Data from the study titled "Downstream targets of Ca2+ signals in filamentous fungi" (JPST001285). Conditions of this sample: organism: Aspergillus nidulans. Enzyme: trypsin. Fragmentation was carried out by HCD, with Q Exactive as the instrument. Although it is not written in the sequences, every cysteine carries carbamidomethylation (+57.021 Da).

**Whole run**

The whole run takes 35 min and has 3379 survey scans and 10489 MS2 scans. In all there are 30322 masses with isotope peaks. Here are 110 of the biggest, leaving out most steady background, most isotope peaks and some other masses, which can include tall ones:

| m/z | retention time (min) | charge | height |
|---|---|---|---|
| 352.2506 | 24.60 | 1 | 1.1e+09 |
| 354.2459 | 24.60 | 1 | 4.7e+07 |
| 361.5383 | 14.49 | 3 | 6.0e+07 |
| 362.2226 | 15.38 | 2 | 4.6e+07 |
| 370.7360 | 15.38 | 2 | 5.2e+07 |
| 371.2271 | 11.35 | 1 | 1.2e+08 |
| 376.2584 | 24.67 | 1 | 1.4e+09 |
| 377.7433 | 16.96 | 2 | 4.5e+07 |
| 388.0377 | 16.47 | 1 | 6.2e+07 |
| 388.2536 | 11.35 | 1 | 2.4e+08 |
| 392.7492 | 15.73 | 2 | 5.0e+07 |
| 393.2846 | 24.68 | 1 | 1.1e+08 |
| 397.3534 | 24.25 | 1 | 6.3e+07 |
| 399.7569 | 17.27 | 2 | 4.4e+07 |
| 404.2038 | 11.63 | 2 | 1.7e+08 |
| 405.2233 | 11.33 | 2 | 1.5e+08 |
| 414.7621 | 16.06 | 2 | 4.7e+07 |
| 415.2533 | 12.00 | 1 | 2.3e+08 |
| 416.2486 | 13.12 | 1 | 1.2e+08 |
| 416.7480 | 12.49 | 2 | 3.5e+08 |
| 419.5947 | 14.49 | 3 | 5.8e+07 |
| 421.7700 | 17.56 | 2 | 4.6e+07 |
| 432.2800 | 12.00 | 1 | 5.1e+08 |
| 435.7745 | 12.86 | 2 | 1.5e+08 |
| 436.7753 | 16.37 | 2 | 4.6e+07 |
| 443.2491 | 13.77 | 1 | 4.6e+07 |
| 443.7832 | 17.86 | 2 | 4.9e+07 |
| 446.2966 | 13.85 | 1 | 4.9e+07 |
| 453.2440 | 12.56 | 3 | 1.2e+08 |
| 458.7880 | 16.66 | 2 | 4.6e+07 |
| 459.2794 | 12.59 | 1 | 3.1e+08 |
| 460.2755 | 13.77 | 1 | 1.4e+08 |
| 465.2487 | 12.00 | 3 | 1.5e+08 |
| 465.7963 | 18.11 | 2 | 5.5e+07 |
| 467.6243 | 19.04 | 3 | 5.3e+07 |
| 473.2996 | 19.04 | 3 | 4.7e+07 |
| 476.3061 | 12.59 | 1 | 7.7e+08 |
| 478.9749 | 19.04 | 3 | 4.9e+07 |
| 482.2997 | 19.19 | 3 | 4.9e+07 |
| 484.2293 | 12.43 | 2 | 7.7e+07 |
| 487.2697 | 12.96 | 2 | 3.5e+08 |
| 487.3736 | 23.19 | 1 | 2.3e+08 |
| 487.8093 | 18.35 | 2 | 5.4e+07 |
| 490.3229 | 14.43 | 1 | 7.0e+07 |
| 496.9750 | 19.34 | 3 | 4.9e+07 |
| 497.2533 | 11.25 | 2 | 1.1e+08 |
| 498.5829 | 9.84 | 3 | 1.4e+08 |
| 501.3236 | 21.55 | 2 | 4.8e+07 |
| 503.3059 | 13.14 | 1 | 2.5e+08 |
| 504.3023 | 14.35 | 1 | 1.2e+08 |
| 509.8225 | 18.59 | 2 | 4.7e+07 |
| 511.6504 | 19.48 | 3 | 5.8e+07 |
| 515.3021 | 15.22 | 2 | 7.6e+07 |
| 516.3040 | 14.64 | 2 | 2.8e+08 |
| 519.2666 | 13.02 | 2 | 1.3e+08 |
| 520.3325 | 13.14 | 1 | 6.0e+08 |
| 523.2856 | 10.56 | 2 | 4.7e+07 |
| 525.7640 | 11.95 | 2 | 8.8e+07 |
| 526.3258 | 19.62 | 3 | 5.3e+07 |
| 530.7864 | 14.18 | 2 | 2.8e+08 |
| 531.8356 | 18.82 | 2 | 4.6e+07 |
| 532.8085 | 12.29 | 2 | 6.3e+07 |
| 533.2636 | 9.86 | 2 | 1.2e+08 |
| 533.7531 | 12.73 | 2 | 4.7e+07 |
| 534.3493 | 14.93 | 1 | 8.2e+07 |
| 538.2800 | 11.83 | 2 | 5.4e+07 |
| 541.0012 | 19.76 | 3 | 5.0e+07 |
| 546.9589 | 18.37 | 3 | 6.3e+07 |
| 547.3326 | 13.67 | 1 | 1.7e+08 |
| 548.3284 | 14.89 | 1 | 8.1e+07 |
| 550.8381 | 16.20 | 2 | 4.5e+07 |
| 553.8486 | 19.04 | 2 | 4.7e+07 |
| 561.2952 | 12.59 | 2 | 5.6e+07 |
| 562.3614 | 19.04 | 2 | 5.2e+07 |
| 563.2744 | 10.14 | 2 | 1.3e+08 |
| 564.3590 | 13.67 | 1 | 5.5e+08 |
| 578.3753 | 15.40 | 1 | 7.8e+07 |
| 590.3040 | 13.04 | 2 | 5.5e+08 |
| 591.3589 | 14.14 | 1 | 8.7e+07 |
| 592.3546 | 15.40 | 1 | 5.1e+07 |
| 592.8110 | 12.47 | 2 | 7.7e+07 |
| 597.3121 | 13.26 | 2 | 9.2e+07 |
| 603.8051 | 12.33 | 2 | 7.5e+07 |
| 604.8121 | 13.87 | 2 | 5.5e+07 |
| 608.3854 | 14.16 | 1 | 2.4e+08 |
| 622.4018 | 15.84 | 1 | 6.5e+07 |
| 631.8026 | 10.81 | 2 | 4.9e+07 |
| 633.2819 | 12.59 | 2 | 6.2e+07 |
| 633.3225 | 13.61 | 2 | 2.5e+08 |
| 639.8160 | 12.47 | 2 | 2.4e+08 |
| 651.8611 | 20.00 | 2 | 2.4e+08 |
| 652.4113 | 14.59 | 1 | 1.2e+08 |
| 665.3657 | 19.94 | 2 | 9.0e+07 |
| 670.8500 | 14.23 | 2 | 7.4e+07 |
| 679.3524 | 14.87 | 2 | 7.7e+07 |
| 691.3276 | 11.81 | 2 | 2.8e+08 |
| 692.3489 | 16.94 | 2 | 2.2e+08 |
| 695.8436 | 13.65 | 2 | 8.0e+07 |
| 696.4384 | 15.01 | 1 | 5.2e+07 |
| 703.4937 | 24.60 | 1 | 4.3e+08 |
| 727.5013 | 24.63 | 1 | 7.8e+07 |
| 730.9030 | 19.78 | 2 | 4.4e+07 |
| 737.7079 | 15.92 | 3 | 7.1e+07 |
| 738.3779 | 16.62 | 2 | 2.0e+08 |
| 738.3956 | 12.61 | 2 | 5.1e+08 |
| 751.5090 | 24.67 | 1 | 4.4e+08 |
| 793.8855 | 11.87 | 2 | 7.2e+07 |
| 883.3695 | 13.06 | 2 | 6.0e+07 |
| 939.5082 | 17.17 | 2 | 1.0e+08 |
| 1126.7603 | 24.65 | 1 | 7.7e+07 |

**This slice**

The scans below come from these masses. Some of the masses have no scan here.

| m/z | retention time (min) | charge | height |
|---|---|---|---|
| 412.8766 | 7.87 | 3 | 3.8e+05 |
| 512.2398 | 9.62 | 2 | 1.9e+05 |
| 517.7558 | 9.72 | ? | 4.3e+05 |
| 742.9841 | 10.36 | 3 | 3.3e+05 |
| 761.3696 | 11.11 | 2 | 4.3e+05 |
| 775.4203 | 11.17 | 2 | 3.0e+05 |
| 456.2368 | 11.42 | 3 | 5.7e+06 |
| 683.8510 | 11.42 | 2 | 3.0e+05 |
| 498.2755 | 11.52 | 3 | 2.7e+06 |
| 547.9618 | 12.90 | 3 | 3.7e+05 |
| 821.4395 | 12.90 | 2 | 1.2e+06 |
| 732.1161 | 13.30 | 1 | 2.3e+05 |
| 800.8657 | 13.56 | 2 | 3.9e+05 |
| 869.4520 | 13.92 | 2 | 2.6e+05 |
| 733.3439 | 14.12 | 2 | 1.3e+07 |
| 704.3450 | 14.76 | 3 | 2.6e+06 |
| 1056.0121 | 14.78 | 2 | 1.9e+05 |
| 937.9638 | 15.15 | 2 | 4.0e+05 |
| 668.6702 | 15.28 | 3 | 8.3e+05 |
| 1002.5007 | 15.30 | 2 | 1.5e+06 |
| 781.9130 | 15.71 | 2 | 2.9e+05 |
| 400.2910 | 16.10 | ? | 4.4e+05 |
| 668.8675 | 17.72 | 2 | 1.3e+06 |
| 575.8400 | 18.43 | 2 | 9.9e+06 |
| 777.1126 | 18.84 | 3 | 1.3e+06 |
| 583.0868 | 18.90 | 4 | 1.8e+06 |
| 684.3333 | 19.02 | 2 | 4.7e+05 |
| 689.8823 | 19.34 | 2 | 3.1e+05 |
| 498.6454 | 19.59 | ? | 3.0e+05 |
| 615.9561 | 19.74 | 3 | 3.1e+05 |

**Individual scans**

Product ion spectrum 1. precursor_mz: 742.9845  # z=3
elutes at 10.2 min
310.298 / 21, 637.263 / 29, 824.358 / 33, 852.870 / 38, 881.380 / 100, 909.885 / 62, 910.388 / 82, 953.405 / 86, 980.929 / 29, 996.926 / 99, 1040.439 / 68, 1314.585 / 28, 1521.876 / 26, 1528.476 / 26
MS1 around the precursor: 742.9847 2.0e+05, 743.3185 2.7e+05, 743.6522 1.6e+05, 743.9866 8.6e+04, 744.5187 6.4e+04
Peak labels: 824.36 = y18^2, 852.87 = y19^2, 881.38 = y20^2, 909.89 = y21^2, 953.41 = y22^2, 996.93 = y23^2, 1040.44 = y24^2, 637.26 = b8, 910.39 = y21^2 iso1
Top hit: FSSSGGGGGGGRFSSS[Formyl]SGYGGGSSR
Posterior probability: 0.05
Other contenders: FSSSGGGGGGGRFSSSS[Formyl]GYGGGSSR 0.05; FSSSGGGGGGGRFSSSSGYGGGS[Formyl]SR 0.05; FSSSGGGGGGGRFSSSSGYGGGSS[Formyl]R 0.05
These differ only in where the modification sits.

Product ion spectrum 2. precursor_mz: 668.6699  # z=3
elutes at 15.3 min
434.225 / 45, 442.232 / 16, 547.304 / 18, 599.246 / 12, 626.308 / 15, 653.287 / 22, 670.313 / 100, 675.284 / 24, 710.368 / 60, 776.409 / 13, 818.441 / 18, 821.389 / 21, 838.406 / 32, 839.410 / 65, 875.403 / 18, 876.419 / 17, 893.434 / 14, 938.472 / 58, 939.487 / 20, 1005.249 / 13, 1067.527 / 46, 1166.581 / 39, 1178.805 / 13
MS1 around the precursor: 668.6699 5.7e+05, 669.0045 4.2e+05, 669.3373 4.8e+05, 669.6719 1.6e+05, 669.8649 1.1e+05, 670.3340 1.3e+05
Peak labels: 434.23 = y4, 547.30 = y5, 710.37 = y6, 839.41 = y7, 938.47 = y8, 1067.53 = y9, 1166.58 = y10, 442.23 = b4, 670.31 = b7, 838.41 = b9, 653.29 = b7-NH3, 821.39 = b9-NH3
Top hit: VVDQGGNPAVEVEYLGETK
Posterior probability: 0.99

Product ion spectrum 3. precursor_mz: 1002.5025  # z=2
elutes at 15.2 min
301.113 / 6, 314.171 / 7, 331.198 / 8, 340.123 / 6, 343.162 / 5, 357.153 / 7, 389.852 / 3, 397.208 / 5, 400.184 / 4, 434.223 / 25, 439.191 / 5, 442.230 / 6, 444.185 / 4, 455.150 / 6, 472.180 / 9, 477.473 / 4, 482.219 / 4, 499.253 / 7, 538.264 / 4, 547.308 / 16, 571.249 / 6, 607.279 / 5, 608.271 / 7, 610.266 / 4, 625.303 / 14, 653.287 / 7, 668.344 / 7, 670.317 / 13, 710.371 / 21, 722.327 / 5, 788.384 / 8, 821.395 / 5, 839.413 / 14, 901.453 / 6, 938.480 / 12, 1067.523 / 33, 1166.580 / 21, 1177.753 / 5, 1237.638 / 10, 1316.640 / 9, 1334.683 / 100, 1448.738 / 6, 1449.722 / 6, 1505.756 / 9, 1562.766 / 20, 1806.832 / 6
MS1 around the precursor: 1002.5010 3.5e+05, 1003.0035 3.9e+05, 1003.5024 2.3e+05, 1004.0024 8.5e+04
The same neutral mass as scan 2, in a different charge state and at about the same time. Shared peaks include scan 2's b4, b7, y4, y5, y6, y7, y8 and y9.
Peak labels: 434.22 = y4, 547.31 = y5, 710.37 = y6, 839.41 = y7, 938.48 = y8, 1067.52 = y9, 1237.64 = y11, 1334.68 = y12, 1448.74 = y13, 1505.76 = y14, 1562.77 = y15, 314.17 = b3, 442.23 = b4, 499.25 = b5, 670.32 = b7, 482.22 = b5-NH3, 538.26 = b6-H2O, 653.29 = b7-NH3, 301.11 = int DQG, 343.16 = int VDQ, 357.15 = int QGGN, 397.21 = int PAVE, 400.18 = int VDQG
Top hit: VVDQGGNPAVEVEYLGETK
Posterior probability: 0.99

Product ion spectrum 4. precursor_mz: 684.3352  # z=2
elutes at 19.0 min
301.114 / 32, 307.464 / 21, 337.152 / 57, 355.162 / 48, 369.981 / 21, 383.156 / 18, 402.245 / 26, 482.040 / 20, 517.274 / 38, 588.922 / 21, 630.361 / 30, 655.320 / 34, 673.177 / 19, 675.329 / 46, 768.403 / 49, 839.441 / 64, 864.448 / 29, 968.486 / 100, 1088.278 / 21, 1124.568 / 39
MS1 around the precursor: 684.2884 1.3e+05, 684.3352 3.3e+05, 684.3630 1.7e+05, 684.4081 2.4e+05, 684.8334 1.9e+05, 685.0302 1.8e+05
Peak labels: 655.32 = y5, 768.40 = y6, 839.44 = y7, 968.49 = y8, 1124.57 = y10, 301.11 = b3, 383.16 = b4-NH3, 675.33 = precursor-H2O^2
Top hit: QDGVEALDFFAR
Posterior probability: 0.99

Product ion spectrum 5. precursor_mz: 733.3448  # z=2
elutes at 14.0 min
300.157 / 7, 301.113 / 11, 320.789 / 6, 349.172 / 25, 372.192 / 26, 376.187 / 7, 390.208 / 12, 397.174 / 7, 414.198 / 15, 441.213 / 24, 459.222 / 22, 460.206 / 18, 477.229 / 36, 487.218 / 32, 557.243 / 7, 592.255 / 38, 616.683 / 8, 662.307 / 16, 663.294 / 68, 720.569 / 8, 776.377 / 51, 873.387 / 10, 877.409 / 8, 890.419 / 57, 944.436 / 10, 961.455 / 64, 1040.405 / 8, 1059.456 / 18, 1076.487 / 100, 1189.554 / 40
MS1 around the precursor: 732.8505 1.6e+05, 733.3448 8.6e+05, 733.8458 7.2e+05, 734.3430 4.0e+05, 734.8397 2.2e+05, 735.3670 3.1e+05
Peak labels: none made
Top hit: no confident match

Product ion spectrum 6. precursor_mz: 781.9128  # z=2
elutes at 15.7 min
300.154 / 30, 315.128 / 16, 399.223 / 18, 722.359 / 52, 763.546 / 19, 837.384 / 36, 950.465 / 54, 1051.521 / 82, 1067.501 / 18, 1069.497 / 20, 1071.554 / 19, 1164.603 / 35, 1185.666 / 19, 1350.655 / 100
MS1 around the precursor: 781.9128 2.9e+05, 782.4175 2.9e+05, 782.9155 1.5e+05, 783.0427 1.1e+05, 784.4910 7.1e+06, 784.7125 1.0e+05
Peak labels: 722.36 = y7, 837.38 = y8, 950.47 = y9, 1051.52 = y10, 1164.60 = y11, 1350.66 = y13, 399.22 = b4, 300.15 = int IGE, 315.13 = int DQA
Top hit: VIGELTLDQAYGGAR
Posterior probability: 0.90

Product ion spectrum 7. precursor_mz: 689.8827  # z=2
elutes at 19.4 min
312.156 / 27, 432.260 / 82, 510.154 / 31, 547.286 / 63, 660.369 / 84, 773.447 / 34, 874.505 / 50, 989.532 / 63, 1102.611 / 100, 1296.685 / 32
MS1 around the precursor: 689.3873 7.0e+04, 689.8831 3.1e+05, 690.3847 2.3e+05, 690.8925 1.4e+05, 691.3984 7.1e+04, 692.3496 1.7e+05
Peak labels: 432.26 = y4, 547.29 = y5, 660.37 = y6, 773.45 = y7, 874.51 = y8, 989.53 = y9, 1102.61 = y10
Top hit: YILDTLLN[Deamidated]GLSR
Posterior probability: 0.99

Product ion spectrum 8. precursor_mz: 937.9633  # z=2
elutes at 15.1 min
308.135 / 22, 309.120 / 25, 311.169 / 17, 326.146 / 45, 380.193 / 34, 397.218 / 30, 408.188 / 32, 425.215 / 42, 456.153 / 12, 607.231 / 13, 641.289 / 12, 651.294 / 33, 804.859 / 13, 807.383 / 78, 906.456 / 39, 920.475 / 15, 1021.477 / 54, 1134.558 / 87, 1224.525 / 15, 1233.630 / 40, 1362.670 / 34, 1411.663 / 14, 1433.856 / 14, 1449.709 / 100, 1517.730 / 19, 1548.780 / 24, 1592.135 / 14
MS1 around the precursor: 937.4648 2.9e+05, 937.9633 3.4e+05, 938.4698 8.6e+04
Peak labels: 651.29 = y6, 807.38 = y8, 906.46 = y9, 1021.48 = y10, 1134.56 = y11, 1233.63 = y12, 1362.67 = y13, 1449.71 = y14, 1548.78 = y15, 326.15 = b3, 425.22 = b4, 641.29 = b6, 308.14 = b3-H2O, 309.12 = b3-NH3, 408.19 = b4-NH3, 397.22 = a4, 311.17 = int PNV
Top hit: NPNVSEVLDVGVNSTSDK picked at isotope +1
Posterior probability: 0.99

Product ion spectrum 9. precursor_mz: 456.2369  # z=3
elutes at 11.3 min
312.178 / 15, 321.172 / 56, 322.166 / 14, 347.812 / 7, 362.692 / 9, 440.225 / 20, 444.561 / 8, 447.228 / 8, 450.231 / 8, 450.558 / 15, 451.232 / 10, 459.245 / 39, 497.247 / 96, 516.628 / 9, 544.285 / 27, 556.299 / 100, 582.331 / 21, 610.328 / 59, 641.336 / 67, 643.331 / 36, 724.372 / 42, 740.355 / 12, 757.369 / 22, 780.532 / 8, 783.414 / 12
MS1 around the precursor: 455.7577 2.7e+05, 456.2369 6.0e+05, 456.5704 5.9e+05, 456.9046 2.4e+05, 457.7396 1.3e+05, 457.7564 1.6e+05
Peak labels: 312.18 = y2, 459.25 = y3, 556.30 = y4, 643.33 = y5, 322.17 = y5^2, 757.37 = y6, 440.23 = b4, 497.25 = b5, 610.33 = b6, 724.37 = b7, 362.69 = b7^2, 740.36 = y6-NH3, 450.23 = precursor-H2O^3, 450.56 = precursor-NH3^3
Top hit: RPADGLNSPFHR
Posterior probability: 0.99

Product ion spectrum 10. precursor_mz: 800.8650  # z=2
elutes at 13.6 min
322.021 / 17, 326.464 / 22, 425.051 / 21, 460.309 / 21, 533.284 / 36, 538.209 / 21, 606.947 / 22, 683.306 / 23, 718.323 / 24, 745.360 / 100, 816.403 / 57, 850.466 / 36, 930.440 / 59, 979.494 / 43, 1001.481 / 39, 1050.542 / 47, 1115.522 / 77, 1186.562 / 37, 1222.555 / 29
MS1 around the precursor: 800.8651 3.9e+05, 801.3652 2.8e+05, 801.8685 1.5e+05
Peak labels: 533.28 = y4, 745.36 = y6, 816.40 = y7, 930.44 = y8, 1001.48 = y9, 1115.52 = y10, 1186.56 = y11
Top hit: GGNWANANAPDFNPR
Posterior probability: 0.99

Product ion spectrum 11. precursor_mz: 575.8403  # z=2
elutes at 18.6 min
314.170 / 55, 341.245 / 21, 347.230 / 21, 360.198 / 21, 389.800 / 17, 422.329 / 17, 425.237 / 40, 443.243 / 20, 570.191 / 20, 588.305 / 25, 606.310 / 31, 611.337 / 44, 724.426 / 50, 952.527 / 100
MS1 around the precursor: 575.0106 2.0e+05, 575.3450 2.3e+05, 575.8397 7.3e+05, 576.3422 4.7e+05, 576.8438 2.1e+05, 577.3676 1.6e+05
Peak labels: 347.23 = y3, 611.34 = y5, 724.43 = y6, 952.53 = y8, 314.17 = b3
Top hit: VVDLITYISK
Posterior probability: 0.95

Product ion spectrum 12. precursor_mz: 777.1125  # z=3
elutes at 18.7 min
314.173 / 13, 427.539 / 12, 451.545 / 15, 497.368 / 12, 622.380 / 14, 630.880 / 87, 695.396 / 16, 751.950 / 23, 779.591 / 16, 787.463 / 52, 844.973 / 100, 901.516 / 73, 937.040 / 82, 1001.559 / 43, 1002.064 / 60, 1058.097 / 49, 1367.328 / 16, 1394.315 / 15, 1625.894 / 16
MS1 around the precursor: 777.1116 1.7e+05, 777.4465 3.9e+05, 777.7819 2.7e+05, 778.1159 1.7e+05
Peak labels: 630.88 = y11^2, 695.40 = y12^2, 751.95 = y13^2, 787.46 = y14^2, 844.97 = y15^2, 901.52 = y16^2, 937.04 = y17^2, 1001.56 = y18^2, 1058.10 = y19^2, 314.17 = int LEA, 1002.06 = y18^2 iso1
Top hit: TLLEAIDAIEPPVRPSNKPLR
Posterior probability: 0.90

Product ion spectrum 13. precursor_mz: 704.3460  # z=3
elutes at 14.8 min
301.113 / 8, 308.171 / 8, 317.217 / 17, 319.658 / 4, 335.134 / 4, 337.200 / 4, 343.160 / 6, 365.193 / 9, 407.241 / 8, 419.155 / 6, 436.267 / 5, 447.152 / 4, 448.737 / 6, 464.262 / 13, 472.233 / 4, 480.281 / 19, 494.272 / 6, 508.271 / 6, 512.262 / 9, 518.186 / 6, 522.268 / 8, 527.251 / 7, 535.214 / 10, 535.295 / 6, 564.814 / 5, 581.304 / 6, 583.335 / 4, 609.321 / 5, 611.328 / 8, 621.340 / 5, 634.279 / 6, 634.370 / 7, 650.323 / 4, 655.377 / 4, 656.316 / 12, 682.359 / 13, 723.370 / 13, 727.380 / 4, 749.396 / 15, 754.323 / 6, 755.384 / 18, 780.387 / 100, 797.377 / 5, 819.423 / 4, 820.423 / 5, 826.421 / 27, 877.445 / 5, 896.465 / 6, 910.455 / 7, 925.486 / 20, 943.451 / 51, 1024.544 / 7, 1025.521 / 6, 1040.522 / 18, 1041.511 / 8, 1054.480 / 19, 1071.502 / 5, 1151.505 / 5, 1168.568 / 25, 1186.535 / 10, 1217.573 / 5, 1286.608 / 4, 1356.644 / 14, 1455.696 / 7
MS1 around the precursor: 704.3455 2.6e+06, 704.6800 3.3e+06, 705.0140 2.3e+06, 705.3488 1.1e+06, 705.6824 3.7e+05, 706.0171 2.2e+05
Peak labels: 317.22 = y3, 480.28 = y4, 609.32 = y5, 723.37 = y6, 780.39 = y7, 943.45 = y8, 472.23 = y8^2, 1071.50 = y9, 1186.54 = y10, 1356.64 = y12, 1455.70 = y13, 910.46 = y17^2, 656.32 = b7, 755.38 = b8, 826.42 = b9, 925.49 = b10, 1040.52 = b11, 1168.57 = b12, 1054.48 = y9-NH3, 527.25 = y9-H2O^2, 319.66 = b7-H2O^2, 301.11 = int GNE, 308.17 = int AVH, 335.13 = int YGN, 343.16 = int VDQ, 365.19 = int GAVH, 407.24 = int AVHV
Top hit: GSFGAVHVAVDQYGNEYAVK
Posterior probability: 0.99

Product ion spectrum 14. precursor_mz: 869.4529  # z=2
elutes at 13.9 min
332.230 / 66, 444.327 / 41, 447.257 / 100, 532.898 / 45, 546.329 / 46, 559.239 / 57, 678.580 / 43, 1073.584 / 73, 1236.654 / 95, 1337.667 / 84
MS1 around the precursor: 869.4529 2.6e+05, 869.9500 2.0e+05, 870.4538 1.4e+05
Peak labels: 332.23 = y3, 447.26 = y4, 546.33 = y5, 1073.58 = y10, 1236.65 = y11
Top hit: GTIETYDEGLIVN[Deamidated]GKK
Posterior probability: 0.70

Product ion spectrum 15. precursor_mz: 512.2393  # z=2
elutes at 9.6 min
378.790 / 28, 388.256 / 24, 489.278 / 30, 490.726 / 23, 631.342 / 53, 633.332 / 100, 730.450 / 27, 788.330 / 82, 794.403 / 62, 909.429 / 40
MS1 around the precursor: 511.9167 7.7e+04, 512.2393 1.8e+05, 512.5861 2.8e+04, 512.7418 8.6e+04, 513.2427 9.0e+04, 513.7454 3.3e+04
Peak labels: 388.26 = y3, 631.34 = y5, 794.40 = y6, 909.43 = y7
Top hit: NDYDQLQK
Posterior probability: 0.95

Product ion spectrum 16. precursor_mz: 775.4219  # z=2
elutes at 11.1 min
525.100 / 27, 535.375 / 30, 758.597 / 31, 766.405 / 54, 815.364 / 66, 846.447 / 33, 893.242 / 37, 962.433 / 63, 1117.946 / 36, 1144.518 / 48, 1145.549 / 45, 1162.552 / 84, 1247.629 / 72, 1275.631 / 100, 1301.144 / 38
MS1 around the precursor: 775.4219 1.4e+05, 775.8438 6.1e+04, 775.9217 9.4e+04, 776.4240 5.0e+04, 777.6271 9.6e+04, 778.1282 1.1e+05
Peak labels: 815.36 = b7, 962.43 = b8, 1162.55 = b10, 1275.63 = b11, 1144.52 = b10-H2O, 766.41 = precursor-H2O^2
Top hit: RTNAENEFVTIKK
Posterior probability: 0.80

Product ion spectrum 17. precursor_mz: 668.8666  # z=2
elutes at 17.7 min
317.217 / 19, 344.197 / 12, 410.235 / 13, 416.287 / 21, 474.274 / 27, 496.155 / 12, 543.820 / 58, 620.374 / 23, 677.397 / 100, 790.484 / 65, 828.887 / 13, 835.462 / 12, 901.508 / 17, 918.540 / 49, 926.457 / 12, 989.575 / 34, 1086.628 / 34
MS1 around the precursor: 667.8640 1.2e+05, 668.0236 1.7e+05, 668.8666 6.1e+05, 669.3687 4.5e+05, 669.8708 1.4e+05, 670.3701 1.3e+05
Peak labels: 317.22 = y3, 416.29 = y4, 620.37 = y6, 677.40 = y7, 790.48 = y8, 918.54 = y9, 989.58 = y10, 1086.63 = y11, 543.82 = y11^2, 901.51 = y9-NH3
Top hit: YSPAQIGGFVLGK
Posterior probability: 0.99

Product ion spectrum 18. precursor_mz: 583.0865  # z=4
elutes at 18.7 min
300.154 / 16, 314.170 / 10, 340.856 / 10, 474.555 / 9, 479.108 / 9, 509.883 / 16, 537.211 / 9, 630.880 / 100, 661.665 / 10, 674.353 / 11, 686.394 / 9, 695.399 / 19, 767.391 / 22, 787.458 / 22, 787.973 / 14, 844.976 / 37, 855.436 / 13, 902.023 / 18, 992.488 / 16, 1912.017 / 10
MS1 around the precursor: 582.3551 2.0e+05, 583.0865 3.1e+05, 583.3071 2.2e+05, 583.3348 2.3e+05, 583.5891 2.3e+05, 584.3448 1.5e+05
Same neutral mass as scan 12, in a different charge state and at about the same time. Recurring here: that scan's y11^2, y12^2, y14^2 and y15^2.
Peak labels: 630.88 = y11^2, 695.40 = y12^2, 787.46 = y14^2, 844.98 = y15^2, 686.39 = y12-H2O^2, 300.15 = int AID, 314.17 = int LEA
Top hit: TLLEAIDAIEPPVRPSNKPLR
Posterior probability: 0.60

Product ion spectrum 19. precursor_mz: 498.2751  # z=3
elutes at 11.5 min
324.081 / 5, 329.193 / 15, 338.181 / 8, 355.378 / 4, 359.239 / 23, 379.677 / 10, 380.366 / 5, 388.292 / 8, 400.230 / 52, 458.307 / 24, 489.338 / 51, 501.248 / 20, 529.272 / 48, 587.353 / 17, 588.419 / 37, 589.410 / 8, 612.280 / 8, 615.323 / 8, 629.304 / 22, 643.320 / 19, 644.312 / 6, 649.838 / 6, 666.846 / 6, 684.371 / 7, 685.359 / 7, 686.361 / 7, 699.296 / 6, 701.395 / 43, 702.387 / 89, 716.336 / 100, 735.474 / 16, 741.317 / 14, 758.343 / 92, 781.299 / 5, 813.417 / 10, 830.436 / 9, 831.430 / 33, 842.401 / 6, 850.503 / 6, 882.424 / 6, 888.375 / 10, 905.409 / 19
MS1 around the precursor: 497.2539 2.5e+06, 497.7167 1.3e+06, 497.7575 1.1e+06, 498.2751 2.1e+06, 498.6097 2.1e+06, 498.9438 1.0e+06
Peak labels: 388.29 = y3, 489.34 = y4, 735.47 = y6, 850.50 = y7, 329.19 = b3, 400.23 = b4, 529.27 = b5, 643.32 = b6, 758.34 = b7, 379.68 = b7^2, 905.41 = b8, 359.24 = y6-H2O^2, 741.32 = b7-NH3, 888.38 = b8-NH3, 615.32 = a6
Top hit: RTAAENDFVTLKK
Posterior probability: 0.99

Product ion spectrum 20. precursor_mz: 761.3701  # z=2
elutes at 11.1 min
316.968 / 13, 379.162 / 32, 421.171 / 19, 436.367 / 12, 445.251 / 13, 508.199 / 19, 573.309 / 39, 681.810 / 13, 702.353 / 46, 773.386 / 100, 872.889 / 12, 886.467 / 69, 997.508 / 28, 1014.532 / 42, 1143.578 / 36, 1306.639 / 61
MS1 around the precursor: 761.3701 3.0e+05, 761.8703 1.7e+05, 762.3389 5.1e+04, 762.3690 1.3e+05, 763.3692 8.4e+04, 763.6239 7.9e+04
Peak labels: none made
Top hit: unknown

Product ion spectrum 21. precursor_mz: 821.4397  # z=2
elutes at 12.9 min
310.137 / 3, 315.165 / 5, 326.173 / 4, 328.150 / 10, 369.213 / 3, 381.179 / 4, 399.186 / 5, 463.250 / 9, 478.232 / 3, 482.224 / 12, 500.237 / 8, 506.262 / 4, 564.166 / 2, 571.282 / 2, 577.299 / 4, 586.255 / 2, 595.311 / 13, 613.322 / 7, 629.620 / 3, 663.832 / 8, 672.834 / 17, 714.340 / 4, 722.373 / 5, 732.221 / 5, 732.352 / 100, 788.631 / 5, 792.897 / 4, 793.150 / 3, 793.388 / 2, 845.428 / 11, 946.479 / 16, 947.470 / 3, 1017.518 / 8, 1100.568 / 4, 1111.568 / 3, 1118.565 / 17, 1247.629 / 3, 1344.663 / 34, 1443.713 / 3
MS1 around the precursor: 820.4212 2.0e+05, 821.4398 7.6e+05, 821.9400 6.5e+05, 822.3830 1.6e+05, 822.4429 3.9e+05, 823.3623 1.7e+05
Peak labels: 463.25 = y4, 732.35 = y7, 845.43 = y8, 946.48 = y9, 1017.52 = y10, 1118.57 = y11, 1344.66 = y13, 672.83 = y13^2, 722.37 = y14^2, 714.34 = y7-H2O, 663.83 = y13-H2O^2, 310.14 = int PET-H2O, 326.17 = int VPE, 328.15 = int PET, 369.21 = int TIPG, 399.19 = int PETA, 500.24 = int PETAT, 613.32 = int PETATI
Top hit: VVVPETATIPGDSQTK
Posterior probability: 0.99

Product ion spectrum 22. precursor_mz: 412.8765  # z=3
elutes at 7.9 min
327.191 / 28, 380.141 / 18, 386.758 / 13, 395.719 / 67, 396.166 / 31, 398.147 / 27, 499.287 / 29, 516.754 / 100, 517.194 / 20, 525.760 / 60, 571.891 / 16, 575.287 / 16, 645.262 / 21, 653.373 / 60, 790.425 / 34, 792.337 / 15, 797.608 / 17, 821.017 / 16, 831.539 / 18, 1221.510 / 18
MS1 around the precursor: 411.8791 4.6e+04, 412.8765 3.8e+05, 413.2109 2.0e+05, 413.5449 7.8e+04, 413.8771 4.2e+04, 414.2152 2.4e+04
Peak labels: 653.37 = y5, 327.19 = y5^2, 790.43 = y6, 395.72 = y6^2, 525.76 = y8^2, 575.29 = y9^2, 499.29 = y4-NH3, 516.75 = y8-H2O^2, 380.14 = int EMH-H2O, 398.15 = int EMH
Top hit: SVEMHHQQLK
Posterior probability: 0.90

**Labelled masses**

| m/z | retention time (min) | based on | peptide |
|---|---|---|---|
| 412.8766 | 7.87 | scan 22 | SVEMHHQQLK |
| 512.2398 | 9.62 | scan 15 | NDYDQLQK |
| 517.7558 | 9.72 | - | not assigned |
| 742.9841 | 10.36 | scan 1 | FSSSGGGGGGGRFSSS[Formyl]SGYGGGSSR (only a guess) |
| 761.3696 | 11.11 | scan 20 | not assigned |
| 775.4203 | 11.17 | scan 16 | RTNAENEFVTIKK (uncertain) |
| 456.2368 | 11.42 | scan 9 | RPADGLNSPFHR |
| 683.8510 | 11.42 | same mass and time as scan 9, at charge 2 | RPADGLNSPFHR |
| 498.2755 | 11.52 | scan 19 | RTAAENDFVTLKK |
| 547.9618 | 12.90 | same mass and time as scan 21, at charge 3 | VVVPETATIPGDSQTK |
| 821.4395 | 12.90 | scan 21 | VVVPETATIPGDSQTK |
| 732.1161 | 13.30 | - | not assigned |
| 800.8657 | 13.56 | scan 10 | GGNWANANAPDFNPR |
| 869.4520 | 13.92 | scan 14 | GTIETYDEGLIVN[Deamidated]GKK (uncertain) |
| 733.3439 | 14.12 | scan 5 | not assigned |
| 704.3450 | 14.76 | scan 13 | GSFGAVHVAVDQYGNEYAVK |
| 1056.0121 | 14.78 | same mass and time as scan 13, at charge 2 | GSFGAVHVAVDQYGNEYAVK |
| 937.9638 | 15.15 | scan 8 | NPNVSEVLDVGVNSTSDK picked at isotope +1 |
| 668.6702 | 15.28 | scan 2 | VVDQGGNPAVEVEYLGETK |
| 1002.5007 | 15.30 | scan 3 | VVDQGGNPAVEVEYLGETK |
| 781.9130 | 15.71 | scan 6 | VIGELTLDQAYGGAR |
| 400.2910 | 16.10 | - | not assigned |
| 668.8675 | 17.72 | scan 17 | YSPAQIGGFVLGK |
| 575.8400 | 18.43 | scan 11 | VVDLITYISK |
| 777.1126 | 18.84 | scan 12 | TLLEAIDAIEPPVRPSNKPLR |
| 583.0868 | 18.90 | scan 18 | TLLEAIDAIEPPVRPSNKPLR (uncertain) |
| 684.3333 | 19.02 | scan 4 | QDGVEALDFFAR |
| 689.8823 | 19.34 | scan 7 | YILDTLLN[Deamidated]GLSR |
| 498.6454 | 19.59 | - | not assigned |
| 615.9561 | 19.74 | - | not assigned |